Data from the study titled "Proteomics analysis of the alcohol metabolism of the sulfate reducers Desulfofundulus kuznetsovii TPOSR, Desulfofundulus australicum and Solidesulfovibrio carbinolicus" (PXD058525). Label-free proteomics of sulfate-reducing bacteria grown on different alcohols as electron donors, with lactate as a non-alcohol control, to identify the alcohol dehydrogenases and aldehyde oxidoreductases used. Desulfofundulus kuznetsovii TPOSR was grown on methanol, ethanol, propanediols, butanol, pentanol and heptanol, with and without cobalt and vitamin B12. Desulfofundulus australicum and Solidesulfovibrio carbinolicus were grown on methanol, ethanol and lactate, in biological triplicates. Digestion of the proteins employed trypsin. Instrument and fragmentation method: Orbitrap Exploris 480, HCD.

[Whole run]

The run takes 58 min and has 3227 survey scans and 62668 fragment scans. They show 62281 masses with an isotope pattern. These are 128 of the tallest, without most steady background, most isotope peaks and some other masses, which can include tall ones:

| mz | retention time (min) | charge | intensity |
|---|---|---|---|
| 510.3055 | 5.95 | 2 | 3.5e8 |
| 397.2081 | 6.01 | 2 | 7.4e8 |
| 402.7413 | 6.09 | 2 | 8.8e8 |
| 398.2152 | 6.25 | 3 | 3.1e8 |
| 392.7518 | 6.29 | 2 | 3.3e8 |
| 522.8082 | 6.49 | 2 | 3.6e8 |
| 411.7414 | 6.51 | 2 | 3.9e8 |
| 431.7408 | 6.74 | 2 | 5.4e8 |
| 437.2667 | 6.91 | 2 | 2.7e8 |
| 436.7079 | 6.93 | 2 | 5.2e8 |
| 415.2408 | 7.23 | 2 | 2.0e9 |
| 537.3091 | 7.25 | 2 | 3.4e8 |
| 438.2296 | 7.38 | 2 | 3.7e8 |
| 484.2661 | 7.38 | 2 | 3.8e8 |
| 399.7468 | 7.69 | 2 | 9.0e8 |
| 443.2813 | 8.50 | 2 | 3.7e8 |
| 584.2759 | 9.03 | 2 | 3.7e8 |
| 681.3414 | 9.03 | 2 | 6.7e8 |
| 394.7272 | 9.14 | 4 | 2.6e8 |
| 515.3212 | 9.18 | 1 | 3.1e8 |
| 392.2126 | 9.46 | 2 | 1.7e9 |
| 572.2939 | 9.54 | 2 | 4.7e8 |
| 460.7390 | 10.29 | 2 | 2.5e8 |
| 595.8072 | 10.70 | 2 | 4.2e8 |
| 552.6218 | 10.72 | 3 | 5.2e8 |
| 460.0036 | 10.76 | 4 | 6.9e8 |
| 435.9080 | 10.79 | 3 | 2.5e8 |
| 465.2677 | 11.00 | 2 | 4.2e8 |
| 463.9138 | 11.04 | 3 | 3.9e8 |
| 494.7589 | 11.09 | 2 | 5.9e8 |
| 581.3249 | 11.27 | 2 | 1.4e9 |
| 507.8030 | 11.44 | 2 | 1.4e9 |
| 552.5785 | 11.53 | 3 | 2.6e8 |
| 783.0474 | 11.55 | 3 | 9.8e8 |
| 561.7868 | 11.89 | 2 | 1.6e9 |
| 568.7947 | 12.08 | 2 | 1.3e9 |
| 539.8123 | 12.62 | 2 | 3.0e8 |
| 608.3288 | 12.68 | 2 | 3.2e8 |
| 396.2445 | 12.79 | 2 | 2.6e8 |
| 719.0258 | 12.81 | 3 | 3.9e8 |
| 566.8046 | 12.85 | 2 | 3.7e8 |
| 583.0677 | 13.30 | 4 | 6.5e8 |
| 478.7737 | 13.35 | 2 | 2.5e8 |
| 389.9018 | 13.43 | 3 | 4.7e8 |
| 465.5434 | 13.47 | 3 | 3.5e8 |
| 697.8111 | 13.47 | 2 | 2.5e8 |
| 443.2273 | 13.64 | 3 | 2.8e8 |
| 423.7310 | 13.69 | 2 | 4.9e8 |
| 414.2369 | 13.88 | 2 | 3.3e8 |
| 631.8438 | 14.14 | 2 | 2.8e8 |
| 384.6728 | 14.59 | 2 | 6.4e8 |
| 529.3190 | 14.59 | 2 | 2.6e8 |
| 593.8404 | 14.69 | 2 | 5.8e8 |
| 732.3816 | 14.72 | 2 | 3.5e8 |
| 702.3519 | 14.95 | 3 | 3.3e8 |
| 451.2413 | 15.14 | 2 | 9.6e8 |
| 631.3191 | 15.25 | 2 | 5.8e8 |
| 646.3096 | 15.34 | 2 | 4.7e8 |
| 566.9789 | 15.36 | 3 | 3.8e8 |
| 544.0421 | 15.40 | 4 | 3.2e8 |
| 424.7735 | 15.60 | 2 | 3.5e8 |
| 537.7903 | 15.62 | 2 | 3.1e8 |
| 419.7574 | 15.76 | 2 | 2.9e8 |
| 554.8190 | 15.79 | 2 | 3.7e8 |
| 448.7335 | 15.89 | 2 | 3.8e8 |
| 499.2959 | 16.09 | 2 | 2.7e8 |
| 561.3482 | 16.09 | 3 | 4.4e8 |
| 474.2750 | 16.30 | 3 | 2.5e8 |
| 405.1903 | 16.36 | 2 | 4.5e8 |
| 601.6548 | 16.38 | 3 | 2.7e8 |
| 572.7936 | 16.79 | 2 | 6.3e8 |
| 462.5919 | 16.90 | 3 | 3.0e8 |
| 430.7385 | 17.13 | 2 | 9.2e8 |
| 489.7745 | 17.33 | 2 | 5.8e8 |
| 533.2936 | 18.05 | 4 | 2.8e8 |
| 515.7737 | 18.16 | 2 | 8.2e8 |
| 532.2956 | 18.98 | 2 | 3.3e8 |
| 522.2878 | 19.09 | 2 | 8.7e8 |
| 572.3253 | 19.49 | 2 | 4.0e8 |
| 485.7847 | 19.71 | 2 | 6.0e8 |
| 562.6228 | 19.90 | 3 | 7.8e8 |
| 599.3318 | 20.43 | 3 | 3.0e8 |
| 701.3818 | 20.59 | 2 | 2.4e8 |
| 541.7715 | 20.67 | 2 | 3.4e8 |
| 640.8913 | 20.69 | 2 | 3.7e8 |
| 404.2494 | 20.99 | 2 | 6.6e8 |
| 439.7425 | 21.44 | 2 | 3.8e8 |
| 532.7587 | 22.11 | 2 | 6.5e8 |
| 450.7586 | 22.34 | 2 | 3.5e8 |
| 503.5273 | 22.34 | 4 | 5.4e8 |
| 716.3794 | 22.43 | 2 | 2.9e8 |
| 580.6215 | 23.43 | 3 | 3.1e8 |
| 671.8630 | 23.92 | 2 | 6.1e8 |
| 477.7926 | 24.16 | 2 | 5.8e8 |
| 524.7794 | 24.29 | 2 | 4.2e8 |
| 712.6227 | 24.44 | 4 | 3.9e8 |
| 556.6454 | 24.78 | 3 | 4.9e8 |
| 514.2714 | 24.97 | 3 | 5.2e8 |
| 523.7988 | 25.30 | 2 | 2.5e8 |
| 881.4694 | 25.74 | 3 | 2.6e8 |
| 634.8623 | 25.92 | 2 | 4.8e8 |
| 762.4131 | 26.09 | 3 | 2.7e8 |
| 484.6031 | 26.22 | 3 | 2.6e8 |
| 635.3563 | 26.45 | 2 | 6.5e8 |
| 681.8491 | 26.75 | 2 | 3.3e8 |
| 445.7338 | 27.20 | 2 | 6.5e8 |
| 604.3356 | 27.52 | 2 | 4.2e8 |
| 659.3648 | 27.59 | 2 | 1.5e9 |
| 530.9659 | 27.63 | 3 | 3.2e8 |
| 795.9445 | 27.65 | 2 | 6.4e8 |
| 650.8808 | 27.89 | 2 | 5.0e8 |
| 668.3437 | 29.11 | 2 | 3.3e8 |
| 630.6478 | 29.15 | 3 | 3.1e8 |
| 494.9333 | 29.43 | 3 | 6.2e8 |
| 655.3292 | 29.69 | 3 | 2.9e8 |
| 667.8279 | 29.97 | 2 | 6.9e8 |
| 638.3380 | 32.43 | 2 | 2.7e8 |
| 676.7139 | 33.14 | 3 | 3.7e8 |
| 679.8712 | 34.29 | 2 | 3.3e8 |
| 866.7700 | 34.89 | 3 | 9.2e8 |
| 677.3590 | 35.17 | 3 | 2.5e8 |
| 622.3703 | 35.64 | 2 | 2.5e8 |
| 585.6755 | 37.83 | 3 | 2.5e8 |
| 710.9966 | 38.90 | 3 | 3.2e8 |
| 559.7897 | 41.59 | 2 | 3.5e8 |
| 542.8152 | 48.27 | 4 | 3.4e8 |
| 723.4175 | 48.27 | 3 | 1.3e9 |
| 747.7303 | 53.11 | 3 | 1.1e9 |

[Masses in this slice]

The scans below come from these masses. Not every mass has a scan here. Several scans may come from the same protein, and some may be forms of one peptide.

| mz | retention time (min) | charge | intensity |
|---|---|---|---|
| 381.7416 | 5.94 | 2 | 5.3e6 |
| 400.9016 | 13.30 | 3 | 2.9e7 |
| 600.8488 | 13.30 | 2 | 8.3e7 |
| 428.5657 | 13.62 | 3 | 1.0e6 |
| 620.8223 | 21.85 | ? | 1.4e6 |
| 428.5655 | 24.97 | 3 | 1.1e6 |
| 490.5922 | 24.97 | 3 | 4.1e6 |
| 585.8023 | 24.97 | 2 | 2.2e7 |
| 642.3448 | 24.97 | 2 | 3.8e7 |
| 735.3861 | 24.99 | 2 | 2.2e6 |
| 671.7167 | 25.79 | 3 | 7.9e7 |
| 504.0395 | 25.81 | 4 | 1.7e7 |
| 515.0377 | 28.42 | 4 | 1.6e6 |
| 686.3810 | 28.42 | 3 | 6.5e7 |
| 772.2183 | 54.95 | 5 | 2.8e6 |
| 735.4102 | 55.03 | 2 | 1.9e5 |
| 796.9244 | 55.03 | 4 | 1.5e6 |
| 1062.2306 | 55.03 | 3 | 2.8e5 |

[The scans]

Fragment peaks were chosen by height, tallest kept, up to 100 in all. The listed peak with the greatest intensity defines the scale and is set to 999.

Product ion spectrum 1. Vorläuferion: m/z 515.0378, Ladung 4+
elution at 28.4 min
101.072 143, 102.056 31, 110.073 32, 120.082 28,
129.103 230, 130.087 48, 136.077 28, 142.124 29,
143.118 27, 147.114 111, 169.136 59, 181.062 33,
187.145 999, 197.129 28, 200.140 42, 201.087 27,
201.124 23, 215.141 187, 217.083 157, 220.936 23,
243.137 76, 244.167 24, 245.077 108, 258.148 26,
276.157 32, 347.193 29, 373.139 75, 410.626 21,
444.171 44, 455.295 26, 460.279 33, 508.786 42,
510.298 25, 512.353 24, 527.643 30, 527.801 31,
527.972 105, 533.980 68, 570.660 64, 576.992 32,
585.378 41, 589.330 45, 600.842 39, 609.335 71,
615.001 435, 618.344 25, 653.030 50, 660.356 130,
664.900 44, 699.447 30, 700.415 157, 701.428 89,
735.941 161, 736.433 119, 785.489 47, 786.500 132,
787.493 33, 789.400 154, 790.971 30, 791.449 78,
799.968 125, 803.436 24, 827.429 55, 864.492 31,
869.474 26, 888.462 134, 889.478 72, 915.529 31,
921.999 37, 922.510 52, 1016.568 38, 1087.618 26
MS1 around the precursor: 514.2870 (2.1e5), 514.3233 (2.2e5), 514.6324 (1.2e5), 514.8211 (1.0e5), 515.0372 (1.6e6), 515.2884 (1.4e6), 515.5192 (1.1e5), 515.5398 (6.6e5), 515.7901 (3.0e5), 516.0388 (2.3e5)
Peaks accounted for:
ion	m/z
y1	147.114
y2	276.157
y3	347.193
y4	460.279
y5	589.330
y6	660.356
y7	789.400
y8	888.462
y9	1016.568
y9++	508.786
y10	1087.618
y11++	600.842
y12++	664.900
y13++	700.415
y14++	735.941
y15++	799.968
y16++	864.492
y17++	921.999
y17+++	615.001
b2	215.141
y1-H2O	129.103
y1-NH3	130.087
y2-H2O	258.148
y15-H2O++	790.971
y15-NH3++	791.449
b2-H2O	197.129
a2	187.145
internal AK	200.140
internal EA	201.087
internal DE-CO	217.083
internal EL	243.137
internal DE	245.077
internal DEQ	373.139
imm Q	101.072
imm E	102.056
Rank 1: TIDEQAAKLAKVEAELAEK (near certain)

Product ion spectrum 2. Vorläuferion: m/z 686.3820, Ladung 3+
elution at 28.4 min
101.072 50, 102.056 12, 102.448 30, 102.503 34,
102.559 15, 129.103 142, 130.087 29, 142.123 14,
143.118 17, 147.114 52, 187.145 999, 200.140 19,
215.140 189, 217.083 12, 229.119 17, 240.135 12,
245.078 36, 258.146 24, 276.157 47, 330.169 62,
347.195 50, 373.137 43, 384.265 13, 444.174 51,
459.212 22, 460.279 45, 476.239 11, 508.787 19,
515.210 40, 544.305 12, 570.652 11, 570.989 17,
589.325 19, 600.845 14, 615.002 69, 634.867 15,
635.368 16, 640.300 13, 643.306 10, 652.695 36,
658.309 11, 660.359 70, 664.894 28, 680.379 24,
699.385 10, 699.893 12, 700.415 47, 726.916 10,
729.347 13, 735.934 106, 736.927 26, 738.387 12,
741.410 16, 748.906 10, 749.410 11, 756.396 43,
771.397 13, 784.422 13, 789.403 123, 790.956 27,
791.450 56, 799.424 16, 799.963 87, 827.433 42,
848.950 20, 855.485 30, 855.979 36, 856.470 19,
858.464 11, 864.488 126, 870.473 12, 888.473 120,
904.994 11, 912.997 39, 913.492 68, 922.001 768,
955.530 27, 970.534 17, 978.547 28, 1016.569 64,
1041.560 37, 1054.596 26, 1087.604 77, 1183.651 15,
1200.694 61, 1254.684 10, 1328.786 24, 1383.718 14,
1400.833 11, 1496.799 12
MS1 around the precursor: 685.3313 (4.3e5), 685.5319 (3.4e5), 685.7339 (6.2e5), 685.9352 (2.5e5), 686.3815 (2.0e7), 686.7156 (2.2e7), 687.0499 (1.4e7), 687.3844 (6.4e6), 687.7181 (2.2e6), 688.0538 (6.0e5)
Same neutral mass as scan 1, in a different charge state and at about the same time. Shared peaks include scan 1's y11++, y12++, y13++, y14++, y15++, y16++, y17++ and y17+++.
Peaks accounted for:
ion	m/z
y1	147.114
y2	276.157
y3	347.195
y4	460.279
y5	589.325
y6	660.359
y7	789.403
y8	888.473
y9	1016.569
y9++	508.787
y10	1087.604
y10++	544.305
y11	1200.694
y11++	600.845
y12	1328.786
y12++	664.894
y13++	700.415
y14++	735.934
y15++	799.963
y16++	864.488
y17++	922.001
y17+++	615.002
y18++	978.547
y18+++	652.695
b2	215.140
b3	330.169
b4	459.212
b6	658.309
b7	729.347
b9	970.534
b10	1041.560
b12++	634.867
b13++	699.385
b15++	799.424
b16++	855.979
y1-H2O	129.103
y1-NH3	130.087
y2-H2O	258.146
y7-H2O	771.397
y11-NH3	1183.651
y15-H2O++	790.956
y15-NH3++	791.450
y16-H2O++	855.485
y17-H2O++	912.997
y17-NH3++	913.492
b6-H2O	640.300
a2	187.145
precursor-H2O+++	680.379
internal AK	200.140
internal DE-CO	217.083
internal ID	229.119
internal DE	245.078
internal DEQ	373.137
internal AAKL	384.265
internal DEQA	444.174
imm Q	101.072
imm E	102.056
b12++ isotope	635.368
b13++ isotope	699.893
Rank 1: TIDEQAAKLAKVEAELAEK (near certain)

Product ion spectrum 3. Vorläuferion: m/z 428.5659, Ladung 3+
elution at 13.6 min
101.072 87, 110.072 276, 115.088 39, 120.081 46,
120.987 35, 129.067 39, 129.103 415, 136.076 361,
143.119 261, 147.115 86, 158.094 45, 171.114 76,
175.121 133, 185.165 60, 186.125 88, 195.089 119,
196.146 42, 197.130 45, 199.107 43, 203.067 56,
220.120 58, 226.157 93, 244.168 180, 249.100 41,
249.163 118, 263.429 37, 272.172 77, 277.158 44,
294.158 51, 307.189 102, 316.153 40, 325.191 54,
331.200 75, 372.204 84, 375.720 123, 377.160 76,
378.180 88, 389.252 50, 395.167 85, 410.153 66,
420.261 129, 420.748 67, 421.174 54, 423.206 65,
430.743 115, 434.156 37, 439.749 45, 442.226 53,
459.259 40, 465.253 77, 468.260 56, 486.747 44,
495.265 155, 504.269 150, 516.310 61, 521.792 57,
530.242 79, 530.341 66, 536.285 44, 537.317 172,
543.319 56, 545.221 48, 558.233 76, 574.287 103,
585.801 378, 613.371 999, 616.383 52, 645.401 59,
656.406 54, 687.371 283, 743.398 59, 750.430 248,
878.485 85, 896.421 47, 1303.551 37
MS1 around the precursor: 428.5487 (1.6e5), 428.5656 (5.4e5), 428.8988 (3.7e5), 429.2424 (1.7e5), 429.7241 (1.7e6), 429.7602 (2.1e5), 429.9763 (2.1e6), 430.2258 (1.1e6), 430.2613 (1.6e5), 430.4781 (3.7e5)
Peaks accounted for:
ion	m/z
y1	175.121
y4	516.310
y5	613.371
y5++	307.189
y6	750.430
y6++	375.720
y7	878.485
y7++	439.749
y8++	504.269
y9++	585.801
b2	277.158
y1-NH3	158.094
y7-H2O++	430.743
y8-H2O++	495.265
a2	249.163
internal EQH-H2O	377.160
internal EQH	395.167
internal YEQ	421.174
internal YEQH	558.233
imm Q	101.072
imm H	110.072
imm Y	136.076
Rank 1: IYEQHPELVR (near certain)

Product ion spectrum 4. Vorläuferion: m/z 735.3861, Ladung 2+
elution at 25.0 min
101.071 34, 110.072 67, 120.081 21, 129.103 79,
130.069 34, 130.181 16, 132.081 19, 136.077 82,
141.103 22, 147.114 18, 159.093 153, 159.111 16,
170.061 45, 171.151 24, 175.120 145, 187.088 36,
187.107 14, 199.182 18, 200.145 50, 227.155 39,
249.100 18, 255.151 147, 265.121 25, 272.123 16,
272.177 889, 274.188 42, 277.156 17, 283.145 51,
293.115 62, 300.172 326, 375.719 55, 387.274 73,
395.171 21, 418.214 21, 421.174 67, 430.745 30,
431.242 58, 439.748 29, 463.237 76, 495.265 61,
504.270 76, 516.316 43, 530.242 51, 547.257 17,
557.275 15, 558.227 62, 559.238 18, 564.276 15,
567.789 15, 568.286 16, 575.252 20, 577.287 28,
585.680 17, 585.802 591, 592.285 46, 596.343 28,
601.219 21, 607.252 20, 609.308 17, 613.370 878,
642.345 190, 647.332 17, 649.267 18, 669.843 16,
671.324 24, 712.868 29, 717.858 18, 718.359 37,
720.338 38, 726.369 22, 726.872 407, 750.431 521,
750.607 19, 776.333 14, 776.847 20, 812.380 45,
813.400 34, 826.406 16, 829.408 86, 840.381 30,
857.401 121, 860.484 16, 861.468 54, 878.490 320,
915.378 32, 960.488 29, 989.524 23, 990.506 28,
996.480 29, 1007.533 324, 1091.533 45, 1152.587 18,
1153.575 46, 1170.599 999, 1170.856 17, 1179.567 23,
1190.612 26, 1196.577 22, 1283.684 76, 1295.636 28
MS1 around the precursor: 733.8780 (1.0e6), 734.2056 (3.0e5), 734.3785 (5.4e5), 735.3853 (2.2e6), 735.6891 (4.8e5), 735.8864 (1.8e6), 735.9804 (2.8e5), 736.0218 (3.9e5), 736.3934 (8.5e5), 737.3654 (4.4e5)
Relative to scan 3, the neutral mass is about 186.08 Da heavier. Shared peaks include that scan's y4, y5, y6, y6++, y7, y7++, y8++ and y9++. Moved by the same mass: scan 3's b2 to 463.237 (b3 here).
Peaks accounted for:
ion	m/z
y1	175.120
y2	274.188
y3	387.274
y4	516.316
y5	613.370
y6	750.431
y6++	375.719
y7	878.490
y7++	439.748
y8	1007.533
y8++	504.270
y9	1170.599
y9++	585.802
y10	1283.684
y10++	642.345
b2	300.172
b3	463.237
b4	592.285
b5	720.338
b6	857.401
b9	1196.577
y5-NH3	596.343
y7-H2O	860.484
y7-NH3	861.468
y7-H2O++	430.745
y8-H2O	989.524
y8-NH3	990.506
y8-H2O++	495.265
y9-H2O	1152.587
y9-NH3	1153.575
y9-NH3++	577.287
b6-NH3	840.381
a2	272.177
a6	829.408
precursor-NH3++	726.872
internal YE-CO	265.121
internal IY	277.156
internal YE	293.115
internal EQH	395.171
internal YEQ	421.174
imm Q	101.071
imm H	110.072
imm Y	136.077
imm W	159.093
Rank 1: WIYEQHPELVR (near certain)

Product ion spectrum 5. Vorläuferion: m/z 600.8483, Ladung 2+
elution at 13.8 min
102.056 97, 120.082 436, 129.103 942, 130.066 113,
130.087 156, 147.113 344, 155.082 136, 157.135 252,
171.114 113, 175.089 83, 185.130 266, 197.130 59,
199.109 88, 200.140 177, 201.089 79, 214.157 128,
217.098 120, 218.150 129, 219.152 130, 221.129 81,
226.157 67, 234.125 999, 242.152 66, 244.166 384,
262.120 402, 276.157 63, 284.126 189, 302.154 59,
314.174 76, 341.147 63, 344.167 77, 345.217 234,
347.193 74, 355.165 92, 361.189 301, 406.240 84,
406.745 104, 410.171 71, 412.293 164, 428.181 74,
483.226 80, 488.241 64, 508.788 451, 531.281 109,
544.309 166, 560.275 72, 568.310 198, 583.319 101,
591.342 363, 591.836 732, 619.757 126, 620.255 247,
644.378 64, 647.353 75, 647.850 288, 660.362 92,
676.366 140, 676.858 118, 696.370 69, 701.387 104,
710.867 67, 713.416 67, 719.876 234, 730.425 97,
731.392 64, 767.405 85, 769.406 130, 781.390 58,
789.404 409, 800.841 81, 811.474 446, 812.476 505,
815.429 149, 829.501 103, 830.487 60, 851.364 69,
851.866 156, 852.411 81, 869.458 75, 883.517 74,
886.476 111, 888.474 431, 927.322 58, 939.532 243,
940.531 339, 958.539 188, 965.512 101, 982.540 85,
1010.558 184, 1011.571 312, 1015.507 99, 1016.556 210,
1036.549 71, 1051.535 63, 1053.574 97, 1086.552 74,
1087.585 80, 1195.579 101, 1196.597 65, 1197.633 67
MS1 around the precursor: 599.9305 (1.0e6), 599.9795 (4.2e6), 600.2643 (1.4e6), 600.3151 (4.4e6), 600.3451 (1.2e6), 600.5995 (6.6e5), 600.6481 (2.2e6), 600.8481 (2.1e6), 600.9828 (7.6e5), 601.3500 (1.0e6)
Against scan 1, this peptide measures about 856.44 Da lighter. The peaks in common include scan 1's y1, y2, y3, y6, y7, y8, y9 and y9++.
Peaks accounted for:
ion	m/z
y1	147.113
y2	276.157
y3	347.193
y6	660.362
y7	789.404
y8	888.474
y9	1016.556
y9++	508.788
y10++	544.309
b2	185.130
b4	412.293
y1-H2O	129.103
y1-NH3	130.087
a2	157.135
precursor-H2O++	591.836
imm E	102.056
Rank 1: LAKVEAELAEK (near certain)
Another precursor seems to contribute: LAEANGIADPTK (2+), giving b3 314.174, y3 345.217, y5 531.281, y7 701.387, y8 815.429, y10 1015.507, y11 1086.552

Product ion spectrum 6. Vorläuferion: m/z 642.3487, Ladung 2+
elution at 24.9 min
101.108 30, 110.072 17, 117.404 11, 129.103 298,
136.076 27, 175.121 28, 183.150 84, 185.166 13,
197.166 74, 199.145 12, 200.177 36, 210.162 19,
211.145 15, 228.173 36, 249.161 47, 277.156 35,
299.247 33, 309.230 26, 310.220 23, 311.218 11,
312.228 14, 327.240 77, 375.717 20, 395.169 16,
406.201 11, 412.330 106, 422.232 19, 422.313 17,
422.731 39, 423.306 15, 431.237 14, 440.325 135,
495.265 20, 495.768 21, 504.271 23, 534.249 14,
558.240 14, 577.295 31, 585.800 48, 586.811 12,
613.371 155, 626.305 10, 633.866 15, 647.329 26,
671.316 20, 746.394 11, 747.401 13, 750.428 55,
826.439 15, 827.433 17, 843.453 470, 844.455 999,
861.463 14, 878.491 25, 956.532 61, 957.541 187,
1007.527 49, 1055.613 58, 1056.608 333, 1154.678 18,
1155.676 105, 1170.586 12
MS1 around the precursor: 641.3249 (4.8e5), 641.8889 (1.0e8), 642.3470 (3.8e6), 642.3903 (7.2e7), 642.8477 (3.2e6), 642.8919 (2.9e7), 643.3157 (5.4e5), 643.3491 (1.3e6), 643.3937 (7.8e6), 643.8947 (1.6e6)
Same neutral mass as scan 3, at another charge, but 11 min later. Shared peaks include that scan's b2, y1, y5, y6, y6++, y7, y8++ and y9++.
Peaks accounted for:
ion	m/z
y1	175.121
y5	613.371
y6	750.428
y6++	375.717
y7	878.491
y8	1007.527
y8++	504.271
y9	1170.586
y9++	585.800
b2	277.156
b3	406.201
b4	534.249
b5	671.316
y7-NH3	861.463
y7-NH3++	431.237
y8-H2O++	495.265
y9-NH3++	577.295
a2	249.161
imm H	110.072
imm Y	136.076
y8-H2O++ isotope	495.768
Rank 1: IYEQHPELVR (near certain)

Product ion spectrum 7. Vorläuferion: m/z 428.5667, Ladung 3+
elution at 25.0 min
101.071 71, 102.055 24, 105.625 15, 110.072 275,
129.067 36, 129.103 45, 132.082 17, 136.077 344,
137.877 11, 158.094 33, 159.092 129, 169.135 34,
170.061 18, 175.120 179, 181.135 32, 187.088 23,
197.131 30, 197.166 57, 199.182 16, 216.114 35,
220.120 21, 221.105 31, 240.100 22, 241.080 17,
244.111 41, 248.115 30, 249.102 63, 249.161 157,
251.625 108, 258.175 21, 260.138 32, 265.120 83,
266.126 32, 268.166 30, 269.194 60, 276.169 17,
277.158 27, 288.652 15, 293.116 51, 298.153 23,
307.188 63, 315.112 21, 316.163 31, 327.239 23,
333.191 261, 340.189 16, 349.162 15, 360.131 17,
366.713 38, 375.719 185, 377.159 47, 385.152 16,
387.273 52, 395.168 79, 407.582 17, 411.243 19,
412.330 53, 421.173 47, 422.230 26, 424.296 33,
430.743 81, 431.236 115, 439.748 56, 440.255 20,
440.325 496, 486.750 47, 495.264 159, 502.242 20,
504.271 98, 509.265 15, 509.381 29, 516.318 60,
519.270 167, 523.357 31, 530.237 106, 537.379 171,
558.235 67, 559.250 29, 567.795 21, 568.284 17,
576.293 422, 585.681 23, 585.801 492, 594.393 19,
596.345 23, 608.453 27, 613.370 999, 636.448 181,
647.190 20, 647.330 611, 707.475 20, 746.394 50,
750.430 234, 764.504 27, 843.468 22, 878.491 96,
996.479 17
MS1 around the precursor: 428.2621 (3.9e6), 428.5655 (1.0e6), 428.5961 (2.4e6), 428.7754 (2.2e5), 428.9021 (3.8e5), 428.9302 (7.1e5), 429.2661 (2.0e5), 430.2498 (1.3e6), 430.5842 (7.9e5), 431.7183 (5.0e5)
The same precursor as scan 3, but 11 min later. The peaks in common include that scan's y5, y5++, y6, y6++, y7, y7++, y8++ and y9++.
Peaks accounted for:
ion	m/z
y1	175.120
y3	387.273
y4	516.318
y5	613.370
y5++	307.188
y6	750.430
y6++	375.719
y7	878.491
y7++	439.748
y8++	504.271
y9++	585.801
b2	277.158
y1-NH3	158.094
y5-NH3	596.345
y6-H2O++	366.713
y7-H2O++	430.743
y7-NH3++	431.236
y8-H2O++	495.264
a2	249.161
internal YE-CO	265.120
internal QH	266.126
internal YE	293.116
internal PEL	340.189
internal EQH-H2O	377.159
internal EQH	395.168
internal YEQ	421.173
internal YEQH	558.235
imm Q	101.071
imm E	102.055
imm H	110.072
imm Y	136.077
Rank 1: IYEQHPELVR (near certain)

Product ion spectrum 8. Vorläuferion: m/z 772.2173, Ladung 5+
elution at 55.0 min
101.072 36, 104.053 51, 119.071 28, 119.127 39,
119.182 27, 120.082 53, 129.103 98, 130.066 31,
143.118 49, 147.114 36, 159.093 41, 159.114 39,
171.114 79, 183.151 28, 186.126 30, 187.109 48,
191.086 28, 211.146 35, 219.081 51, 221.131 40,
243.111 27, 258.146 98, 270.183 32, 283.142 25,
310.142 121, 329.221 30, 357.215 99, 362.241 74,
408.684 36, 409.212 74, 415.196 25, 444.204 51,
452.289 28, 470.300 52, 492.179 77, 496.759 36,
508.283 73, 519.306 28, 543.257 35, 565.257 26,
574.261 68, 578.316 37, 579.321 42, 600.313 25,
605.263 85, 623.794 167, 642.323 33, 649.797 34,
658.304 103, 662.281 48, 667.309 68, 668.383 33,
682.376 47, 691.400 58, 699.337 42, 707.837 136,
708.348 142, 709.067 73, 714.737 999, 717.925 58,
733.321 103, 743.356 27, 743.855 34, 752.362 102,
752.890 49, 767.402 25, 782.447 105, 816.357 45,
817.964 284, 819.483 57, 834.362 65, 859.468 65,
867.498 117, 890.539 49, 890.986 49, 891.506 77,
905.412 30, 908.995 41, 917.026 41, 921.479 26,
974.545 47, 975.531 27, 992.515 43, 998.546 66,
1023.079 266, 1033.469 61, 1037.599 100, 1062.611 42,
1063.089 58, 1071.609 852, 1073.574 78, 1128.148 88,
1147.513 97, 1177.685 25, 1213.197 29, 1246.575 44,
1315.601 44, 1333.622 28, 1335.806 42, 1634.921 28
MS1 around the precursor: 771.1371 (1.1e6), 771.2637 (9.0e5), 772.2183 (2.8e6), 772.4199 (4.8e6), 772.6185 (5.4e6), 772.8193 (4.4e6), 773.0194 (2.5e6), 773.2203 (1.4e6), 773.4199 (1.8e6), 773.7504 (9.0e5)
Peaks accounted for:
ion	m/z
y1	147.114
y3	362.241
y5	578.316
y6	691.400
y7	819.483
y8	890.539
y9	1037.599
y9++	519.306
y12++	668.383
y13++	717.925
y14++	782.447
y15	1634.921
y15++	817.964
y16++	867.498
y17++	917.026
y18++	974.545
y19++	1023.079
y19+++	682.376
y20++	1071.609
y20+++	714.737
y21++	1128.148
y22++	1177.685
y23++	1213.197
b2	219.081
b5	492.179
b6	605.263
b7	662.281
b8	733.321
b9	834.362
b10	905.412
b11	1033.469
b12	1147.513
b13	1246.575
b14	1333.622
y1-H2O	129.103
y20-H2O++	1062.611
y20-NH3++	1063.089
b9-H2O	816.357
b14-H2O	1315.601
a2	191.086
internal LG-CO	143.118
internal VS-CO	159.114
internal LG	171.114
internal LP-CO	183.151
internal VS	187.109
internal LP	211.146
internal QN	243.111
internal SVA	258.146
internal VAV	270.183
internal PPD	310.142
internal VSVA	357.215
internal PPDV	409.212
internal TAQN	415.196
internal PPDVV	508.283
internal PPDVVA	579.321
imm Q	101.072
imm M	104.053
imm F	120.082
Rank 1: MSSGELGATAQNVSVAVLPPDVVAEVNAIFAKLTDSKK (near certain)

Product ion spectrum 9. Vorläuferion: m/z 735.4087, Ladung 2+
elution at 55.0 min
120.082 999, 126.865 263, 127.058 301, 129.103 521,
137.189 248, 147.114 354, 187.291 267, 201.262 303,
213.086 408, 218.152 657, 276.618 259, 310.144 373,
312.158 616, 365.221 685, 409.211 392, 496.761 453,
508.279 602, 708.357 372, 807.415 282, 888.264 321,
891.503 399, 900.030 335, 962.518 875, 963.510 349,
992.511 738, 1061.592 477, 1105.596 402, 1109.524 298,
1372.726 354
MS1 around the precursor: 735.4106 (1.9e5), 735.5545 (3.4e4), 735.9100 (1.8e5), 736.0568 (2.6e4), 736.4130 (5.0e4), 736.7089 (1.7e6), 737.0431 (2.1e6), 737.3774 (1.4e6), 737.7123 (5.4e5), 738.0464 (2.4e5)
Peaks accounted for:
ion	m/z
y1	147.114
y2	218.152
y3	365.221
y8	891.503
y9	962.518
y10	1061.592
y13	1372.726
b3	310.144
b4	409.211
b5	508.279
b7	708.357
b8	807.415
b10	992.511
b11	1105.596
y1-H2O	129.103
internal PDV	312.158
imm F	120.082
Rank 1: PPDVVAEVNAIFAK (near certain)

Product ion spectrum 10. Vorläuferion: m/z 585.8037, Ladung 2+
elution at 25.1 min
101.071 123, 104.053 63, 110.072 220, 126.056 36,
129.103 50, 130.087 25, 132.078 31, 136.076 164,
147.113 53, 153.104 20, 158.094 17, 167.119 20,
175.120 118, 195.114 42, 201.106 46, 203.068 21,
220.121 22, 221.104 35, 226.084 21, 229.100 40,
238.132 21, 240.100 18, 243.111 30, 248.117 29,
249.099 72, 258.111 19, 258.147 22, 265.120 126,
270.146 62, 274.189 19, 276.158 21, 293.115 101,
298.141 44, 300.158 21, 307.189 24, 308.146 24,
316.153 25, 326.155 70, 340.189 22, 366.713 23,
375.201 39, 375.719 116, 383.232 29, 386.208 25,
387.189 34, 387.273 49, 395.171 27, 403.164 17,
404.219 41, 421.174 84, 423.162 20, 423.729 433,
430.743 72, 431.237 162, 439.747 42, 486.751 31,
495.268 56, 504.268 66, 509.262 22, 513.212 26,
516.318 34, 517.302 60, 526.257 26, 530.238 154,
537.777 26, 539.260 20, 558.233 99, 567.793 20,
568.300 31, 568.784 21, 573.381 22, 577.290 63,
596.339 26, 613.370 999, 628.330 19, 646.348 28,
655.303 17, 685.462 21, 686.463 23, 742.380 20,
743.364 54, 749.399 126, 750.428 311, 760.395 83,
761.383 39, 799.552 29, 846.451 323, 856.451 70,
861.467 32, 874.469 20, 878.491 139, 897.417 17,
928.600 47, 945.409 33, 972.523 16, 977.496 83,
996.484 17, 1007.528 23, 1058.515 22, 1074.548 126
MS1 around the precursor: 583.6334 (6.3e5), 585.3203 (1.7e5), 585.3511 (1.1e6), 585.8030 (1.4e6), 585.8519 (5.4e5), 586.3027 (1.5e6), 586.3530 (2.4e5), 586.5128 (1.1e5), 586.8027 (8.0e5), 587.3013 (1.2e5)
Compared with scan 3, the neutral mass is about 113.08 Da lighter. Recurring here: that scan's y4, y5, y5++, y6, y6++, y7, y7++ and y8++.
Peaks accounted for:
ion	m/z
y1	175.120
y2	274.189
y3	387.273
y4	516.318
y5	613.370
y5++	307.189
y6	750.428
y6++	375.719
y7	878.491
y7++	439.747
y8	1007.528
y8++	504.268
b2	293.115
b3	421.174
b4	558.233
b7	897.417
b8	996.484
y1-NH3	158.094
y5-NH3	596.339
y6-H2O++	366.713
y7-NH3	861.467
y7-H2O++	430.743
y7-NH3++	431.237
y8-H2O++	495.268
b3-H2O	403.164
a2	265.120
a4	530.238
precursor-NH3++	577.290
internal EQ-H2O	240.100
internal EQ	258.111
internal PEL	340.189
internal EQH	395.171
imm Q	101.071
imm H	110.072
imm Y	136.076
Rank 1: YEQHPELVR (near certain)

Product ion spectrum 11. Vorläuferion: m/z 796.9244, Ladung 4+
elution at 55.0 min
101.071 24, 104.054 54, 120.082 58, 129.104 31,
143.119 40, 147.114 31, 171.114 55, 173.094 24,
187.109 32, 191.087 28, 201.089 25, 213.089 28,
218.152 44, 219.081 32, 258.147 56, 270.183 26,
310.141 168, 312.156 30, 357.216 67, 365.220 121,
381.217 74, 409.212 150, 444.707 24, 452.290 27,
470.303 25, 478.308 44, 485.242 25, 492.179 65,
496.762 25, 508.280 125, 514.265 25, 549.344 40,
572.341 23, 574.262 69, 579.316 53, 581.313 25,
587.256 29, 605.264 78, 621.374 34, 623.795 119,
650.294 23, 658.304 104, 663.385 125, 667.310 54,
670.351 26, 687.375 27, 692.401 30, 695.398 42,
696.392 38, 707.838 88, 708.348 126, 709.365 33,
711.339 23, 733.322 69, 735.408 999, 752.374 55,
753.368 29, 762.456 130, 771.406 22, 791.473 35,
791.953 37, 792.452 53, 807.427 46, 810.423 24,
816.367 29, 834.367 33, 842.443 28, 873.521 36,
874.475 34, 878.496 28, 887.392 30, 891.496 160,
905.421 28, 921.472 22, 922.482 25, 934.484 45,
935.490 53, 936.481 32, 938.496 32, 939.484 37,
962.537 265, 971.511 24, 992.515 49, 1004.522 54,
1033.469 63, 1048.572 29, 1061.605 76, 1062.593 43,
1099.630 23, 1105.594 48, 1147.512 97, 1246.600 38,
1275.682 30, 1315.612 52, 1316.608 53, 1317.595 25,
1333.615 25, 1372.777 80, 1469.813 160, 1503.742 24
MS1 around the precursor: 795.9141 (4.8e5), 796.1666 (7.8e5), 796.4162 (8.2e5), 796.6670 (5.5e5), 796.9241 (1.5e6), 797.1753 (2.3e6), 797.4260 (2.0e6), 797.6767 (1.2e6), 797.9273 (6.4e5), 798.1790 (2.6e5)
Relative to scan 8, this peptide measures about 672.38 Da lighter. Shared peaks include that scan's b5, b6, b8, b9, b11, b12, b14 and y1. Moved by the same mass, divided by the ion's charge: scan 8's y8 to 218.152 (y2 here), y9 to 365.220 (y3 here), y15 to 962.537 (y9 here), y20++ to 735.408 (y14++ here), y21++ to 791.953 (y15++ here).
Peaks accounted for:
ion	m/z
y1	147.114
y2	218.152
y3	365.220
y4	478.308
y5	549.344
y6	663.385
y7	762.456
y8	891.496
y9	962.537
y10	1061.605
y14	1469.813
y14++	735.408
y15++	791.953
b2	219.081
b5	492.179
b6	605.264
b8	733.322
b9	834.367
b11	1033.469
b12	1147.512
b14	1333.615
y1-H2O	129.104
y8-NH3	874.475
b6-H2O	587.256
b9-H2O	816.367
b10-H2O	887.392
b14-H2O	1315.612
a2	191.087
internal LG-CO	143.119
internal LG	171.114
internal AT	173.094
internal VS	187.109
internal AE	201.089
internal PD	213.089
internal SVA	258.147
internal VAV	270.183
internal PPD	310.141
internal PDV	312.156
internal VSVA	357.216
internal PPDV	409.212
internal PPDVV	508.280
internal PPDVVA	579.316
imm Q	101.071
imm M	104.054
imm F	120.082
y15++ isotope	792.452
b14-H2O isotope	1316.608
Rank 1: MSSGELGATAQNVSVAVLPPDVVAEVNAIFAK (near certain)

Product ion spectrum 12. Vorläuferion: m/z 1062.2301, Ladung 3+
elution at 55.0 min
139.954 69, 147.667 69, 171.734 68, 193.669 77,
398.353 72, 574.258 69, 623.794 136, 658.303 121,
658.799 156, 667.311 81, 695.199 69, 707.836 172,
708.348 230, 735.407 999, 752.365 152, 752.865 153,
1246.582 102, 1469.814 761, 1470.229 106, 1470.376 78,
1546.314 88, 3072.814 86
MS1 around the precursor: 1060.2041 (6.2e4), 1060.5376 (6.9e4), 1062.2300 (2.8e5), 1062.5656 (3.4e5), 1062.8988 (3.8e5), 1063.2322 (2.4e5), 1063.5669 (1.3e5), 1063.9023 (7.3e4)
Peaks accounted for:
ion	m/z
y14	1469.814
y14++	735.407
b13	1246.582
Rank 1: MSSGELGATAQNVSVAVLPPDVVAEVNAIFAK (toss-up)

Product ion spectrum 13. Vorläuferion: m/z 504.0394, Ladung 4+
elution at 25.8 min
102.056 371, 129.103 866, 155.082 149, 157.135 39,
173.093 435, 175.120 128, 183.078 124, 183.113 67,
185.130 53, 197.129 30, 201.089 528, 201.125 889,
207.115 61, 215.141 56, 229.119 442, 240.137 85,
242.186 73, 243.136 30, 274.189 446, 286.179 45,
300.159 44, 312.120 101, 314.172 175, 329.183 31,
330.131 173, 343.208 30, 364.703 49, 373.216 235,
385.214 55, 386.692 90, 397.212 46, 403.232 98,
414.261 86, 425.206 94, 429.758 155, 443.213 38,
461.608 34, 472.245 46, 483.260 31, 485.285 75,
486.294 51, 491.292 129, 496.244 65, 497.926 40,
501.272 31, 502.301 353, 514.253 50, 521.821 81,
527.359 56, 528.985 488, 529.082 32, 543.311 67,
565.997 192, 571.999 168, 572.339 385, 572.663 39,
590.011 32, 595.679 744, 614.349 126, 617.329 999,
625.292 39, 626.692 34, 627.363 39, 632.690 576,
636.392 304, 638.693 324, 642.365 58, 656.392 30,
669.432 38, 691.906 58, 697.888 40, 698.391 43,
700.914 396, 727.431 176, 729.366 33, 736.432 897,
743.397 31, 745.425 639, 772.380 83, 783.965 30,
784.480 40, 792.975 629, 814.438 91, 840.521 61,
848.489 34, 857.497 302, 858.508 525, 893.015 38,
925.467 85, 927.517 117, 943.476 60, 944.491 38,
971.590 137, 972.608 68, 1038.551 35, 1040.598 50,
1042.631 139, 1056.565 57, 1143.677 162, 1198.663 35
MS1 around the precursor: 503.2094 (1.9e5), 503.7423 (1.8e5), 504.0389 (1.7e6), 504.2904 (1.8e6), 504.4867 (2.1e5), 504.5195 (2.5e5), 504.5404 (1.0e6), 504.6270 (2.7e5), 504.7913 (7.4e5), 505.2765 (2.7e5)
Peaks accounted for:
ion	m/z
y1	175.120
y2	274.189
y3	403.232
y4	502.301
y5	617.329
y6	745.425
y6++	373.216
y7	858.508
y7++	429.758
y8	971.590
y9	1042.631
y9++	521.821
y10	1143.677
y10++	572.339
y11++	636.392
y12++	700.914
y13++	736.432
y13+++	491.292
y14++	792.975
y14+++	528.985
y15++	857.497
y15+++	571.999
y16++	893.015
y16+++	595.679
y17+++	638.693
b2	229.119
b3	300.159
y6-NH3++	364.703
y12-H2O++	691.906
y13-H2O++	727.431
y14-H2O++	783.965
y15-H2O++	848.489
a2	201.125
internal TA-H2O	155.082
internal LA-CO	157.135
internal TA	173.093
internal EA-H2O	183.078
internal LA	185.130
internal EA	201.089
internal EL-CO	215.141
internal LK	242.186
internal EL	243.136
internal TAI	286.179
internal EAE-H2O	312.120
internal AEL	314.172
internal AEK	329.183
internal EAE	330.131
internal EAEL	443.213
internal KDVE	472.245
imm E	102.056
Rank 1: VEAELAEKTAILKDVEVR (near certain)

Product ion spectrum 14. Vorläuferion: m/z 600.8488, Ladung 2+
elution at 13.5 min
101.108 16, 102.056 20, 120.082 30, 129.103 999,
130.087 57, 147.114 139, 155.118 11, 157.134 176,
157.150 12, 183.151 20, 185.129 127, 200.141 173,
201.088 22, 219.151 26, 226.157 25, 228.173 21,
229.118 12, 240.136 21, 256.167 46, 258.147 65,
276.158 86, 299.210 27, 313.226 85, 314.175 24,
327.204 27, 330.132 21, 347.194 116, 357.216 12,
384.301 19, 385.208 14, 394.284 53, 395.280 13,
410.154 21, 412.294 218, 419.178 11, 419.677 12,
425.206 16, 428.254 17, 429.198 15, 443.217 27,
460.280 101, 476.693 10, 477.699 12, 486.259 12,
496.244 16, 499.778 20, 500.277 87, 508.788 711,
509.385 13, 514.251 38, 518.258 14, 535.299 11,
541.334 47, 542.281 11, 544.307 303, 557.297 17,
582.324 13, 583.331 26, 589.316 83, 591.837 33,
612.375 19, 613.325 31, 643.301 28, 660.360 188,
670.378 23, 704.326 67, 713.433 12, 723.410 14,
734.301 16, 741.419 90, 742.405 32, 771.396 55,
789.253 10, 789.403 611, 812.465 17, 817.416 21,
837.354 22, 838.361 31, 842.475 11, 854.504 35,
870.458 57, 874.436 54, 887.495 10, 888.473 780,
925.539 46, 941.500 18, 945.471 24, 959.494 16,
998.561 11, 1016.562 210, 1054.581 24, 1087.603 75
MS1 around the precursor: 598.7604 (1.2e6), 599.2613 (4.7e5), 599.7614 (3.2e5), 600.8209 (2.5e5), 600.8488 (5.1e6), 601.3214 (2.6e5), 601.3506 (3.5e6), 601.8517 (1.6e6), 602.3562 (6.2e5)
Same precursor as scan 5 and at about the same time. Recurring here: scan 5's y2, y3, y6, y7, y8, y9, y9++ and y10++.
Peaks accounted for:
ion	m/z
y1	147.114
y2	276.158
y3	347.194
y4	460.280
y6	660.360
y7	789.403
y8	888.473
y9	1016.562
y9++	508.788
y10	1087.603
y10++	544.307
b2	185.129
b3	313.226
b4	412.294
b5	541.334
b6	612.375
b7	741.419
b8	854.504
b9	925.539
b10	1054.581
y1-H2O	129.103
y1-NH3	130.087
y2-H2O	258.147
y7-H2O	771.396
y8-H2O	870.458
y9-H2O	998.561
y9-H2O++	499.778
y9-NH3++	500.277
y10-H2O++	535.299
b4-H2O	394.284
b7-H2O	723.410
a2	157.134
a4	384.301
precursor-H2O++	591.837
internal AK	200.141
internal EA	201.088
internal KV	228.173
internal VE	229.118
internal AKV	299.210
internal AEL	314.175
internal EAE	330.132
internal KVE	357.216
internal AELA	385.208
internal AKVE	428.254
internal VEAE	429.198
internal EAEL	443.217
imm K	101.108
imm E	102.056
Rank 1: LAKVEAELAEK (near certain)

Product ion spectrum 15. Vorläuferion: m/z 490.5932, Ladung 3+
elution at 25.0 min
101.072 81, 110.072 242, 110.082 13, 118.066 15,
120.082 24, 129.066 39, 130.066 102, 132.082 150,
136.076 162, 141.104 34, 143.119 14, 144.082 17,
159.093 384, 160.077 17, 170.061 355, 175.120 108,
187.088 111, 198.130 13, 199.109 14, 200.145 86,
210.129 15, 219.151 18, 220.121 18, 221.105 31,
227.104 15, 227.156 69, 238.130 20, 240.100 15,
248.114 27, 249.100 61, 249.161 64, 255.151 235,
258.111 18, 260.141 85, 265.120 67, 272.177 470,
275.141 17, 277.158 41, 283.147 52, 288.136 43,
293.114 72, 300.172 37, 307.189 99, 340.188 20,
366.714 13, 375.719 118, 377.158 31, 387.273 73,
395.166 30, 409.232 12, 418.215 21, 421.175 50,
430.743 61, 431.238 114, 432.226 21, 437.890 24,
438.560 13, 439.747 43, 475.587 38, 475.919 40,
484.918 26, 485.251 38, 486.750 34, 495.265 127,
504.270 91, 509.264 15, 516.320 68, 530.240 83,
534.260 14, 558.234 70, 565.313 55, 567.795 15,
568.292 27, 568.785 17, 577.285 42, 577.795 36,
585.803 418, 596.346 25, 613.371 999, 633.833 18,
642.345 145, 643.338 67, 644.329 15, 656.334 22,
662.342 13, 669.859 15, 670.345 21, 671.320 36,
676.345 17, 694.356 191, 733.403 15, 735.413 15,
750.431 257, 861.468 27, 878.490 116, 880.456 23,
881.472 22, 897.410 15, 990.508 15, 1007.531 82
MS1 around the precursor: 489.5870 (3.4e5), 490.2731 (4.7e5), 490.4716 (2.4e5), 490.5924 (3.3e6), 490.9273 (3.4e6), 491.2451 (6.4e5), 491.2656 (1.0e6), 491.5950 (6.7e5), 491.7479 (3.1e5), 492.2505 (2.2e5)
The same neutral mass as scan 4, at another charge and at about the same time. Shared peaks include that scan's y6, y6++, y7, y7++, y8, y8++, y9++ and y10++.
Peaks accounted for:
ion	m/z
y1	175.120
y3	387.273
y4	516.320
y5	613.371
y5++	307.189
y6	750.431
y6++	375.719
y7	878.490
y7++	439.747
y8	1007.531
y8++	504.270
y9++	585.803
y10++	642.345
b2	300.172
y5-NH3	596.346
y6-NH3	733.403
y6-H2O++	366.714
y7-NH3	861.468
y7-H2O++	430.743
y7-NH3++	431.238
y8-NH3	990.508
y8-H2O++	495.265
y9-NH3++	577.285
y10-NH3++	633.833
a2	272.177
precursor-NH3+++	484.918
internal PE-CO	199.109
internal PE	227.104
internal EQ-H2O	240.100
internal IY-CO	249.161
internal EQ	258.111
internal YE-CO	265.120
internal IY	277.158
internal YE	293.114
internal PEL	340.188
internal YEQ	421.175
internal IYEQ	534.260
internal YEQH	558.234
imm Q	101.072
imm H	110.072
imm Y	136.076
imm W	159.093
precursor-NH3+++ isotope	485.251
Rank 1: WIYEQHPELVR (near certain)

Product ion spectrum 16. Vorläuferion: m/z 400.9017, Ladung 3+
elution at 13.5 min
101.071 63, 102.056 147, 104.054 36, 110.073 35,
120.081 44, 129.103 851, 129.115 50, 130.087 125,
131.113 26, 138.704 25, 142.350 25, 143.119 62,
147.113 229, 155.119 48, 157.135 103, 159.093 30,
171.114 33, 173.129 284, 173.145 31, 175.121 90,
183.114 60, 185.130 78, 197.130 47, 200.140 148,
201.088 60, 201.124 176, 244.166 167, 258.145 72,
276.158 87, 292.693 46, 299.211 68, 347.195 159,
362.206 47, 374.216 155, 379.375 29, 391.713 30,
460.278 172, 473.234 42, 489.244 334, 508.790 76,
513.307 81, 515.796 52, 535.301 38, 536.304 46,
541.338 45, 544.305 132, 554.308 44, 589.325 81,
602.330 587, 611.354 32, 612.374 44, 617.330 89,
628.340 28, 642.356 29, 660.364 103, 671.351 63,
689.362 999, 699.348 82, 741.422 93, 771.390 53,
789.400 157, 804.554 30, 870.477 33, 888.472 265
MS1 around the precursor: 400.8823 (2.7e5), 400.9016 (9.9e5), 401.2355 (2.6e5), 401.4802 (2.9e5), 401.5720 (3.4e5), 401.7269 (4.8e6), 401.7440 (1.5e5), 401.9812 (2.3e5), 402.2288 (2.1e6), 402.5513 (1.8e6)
The same neutral mass as scan 14, in a different charge state and at about the same time. Shared peaks include scan 14's y2, y3, y4, y6, y7, y8, y9++ and y10++.
Peaks accounted for:
ion	m/z
y1	147.113
y2	276.158
y3	347.195
y4	460.278
y5	589.325
y6	660.364
y7	789.400
y8	888.472
y9++	508.790
y10++	544.305
b2	185.130
b5	541.338
b6	612.374
b7	741.422
y1-H2O	129.103
y1-NH3	130.087
y2-H2O	258.145
y6-H2O	642.356
y7-H2O	771.390
y8-H2O	870.477
y10-H2O++	535.301
b7-H2O++	362.206
a2	157.135
internal AKV	299.211
imm E	102.056
Rank 1: LAKVEAELAEK (near certain)

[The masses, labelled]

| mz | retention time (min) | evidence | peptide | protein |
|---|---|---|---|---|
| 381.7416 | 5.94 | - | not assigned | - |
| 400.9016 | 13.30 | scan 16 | LAKVEAELAEK | Uncharacterized protein (A0A4P6HQB5) |
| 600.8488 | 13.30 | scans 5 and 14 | LAKVEAELAEK | Uncharacterized protein (A0A4P6HQB5) |
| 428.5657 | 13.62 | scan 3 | IYEQHPELVR | Uncharacterized protein (A0A4P6HQB5) |
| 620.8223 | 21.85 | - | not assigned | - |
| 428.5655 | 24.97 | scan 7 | IYEQHPELVR | Uncharacterized protein (A0A4P6HQB5) |
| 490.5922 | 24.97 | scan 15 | WIYEQHPELVR | Uncharacterized protein (A0A4P6HQB5) |
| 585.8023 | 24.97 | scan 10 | YEQHPELVR | Uncharacterized protein (A0A4P6HQB5) |
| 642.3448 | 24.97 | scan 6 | IYEQHPELVR | Uncharacterized protein (A0A4P6HQB5) |
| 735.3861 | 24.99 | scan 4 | WIYEQHPELVR | Uncharacterized protein (A0A4P6HQB5) |
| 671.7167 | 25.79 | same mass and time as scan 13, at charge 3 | VEAELAEKTAILKDVEVR | Uncharacterized protein (A0A4P6HQB5) |
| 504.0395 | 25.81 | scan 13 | VEAELAEKTAILKDVEVR | Uncharacterized protein (A0A4P6HQB5) |
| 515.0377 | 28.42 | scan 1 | TIDEQAAKLAKVEAELAEK | Uncharacterized protein (A0A4P6HQB5) |
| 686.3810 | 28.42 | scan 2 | TIDEQAAKLAKVEAELAEK | Uncharacterized protein (A0A4P6HQB5) |
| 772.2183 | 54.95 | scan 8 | MSSGELGATAQNVSVAVLPPDVVAEVNAIFAKLTDSKK | Uncharacterized protein (A0A4P6HQB5) |
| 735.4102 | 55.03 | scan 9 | PPDVVAEVNAIFAK | Uncharacterized protein (A0A4P6HQB5) |
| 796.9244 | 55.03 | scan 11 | MSSGELGATAQNVSVAVLPPDVVAEVNAIFAK | Uncharacterized protein (A0A4P6HQB5) |
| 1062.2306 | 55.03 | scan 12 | MSSGELGATAQNVSVAVLPPDVVAEVNAIFAK (uncertain) | Uncharacterized protein (A0A4P6HQB5), if the peptide is right |

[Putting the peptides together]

- Scans 1, 2, 3, 4, 5, 6, 7, 8, 9, 10, 11, 13, 14, 15 and 16: 9 peptides of Uncharacterized protein (C3Y92_17685, A0A4P6HQB5, Solidesulfovibrio carbinolicus). These scans cover residues 56-133 of its 229 residues. Scan 12 may belong here too.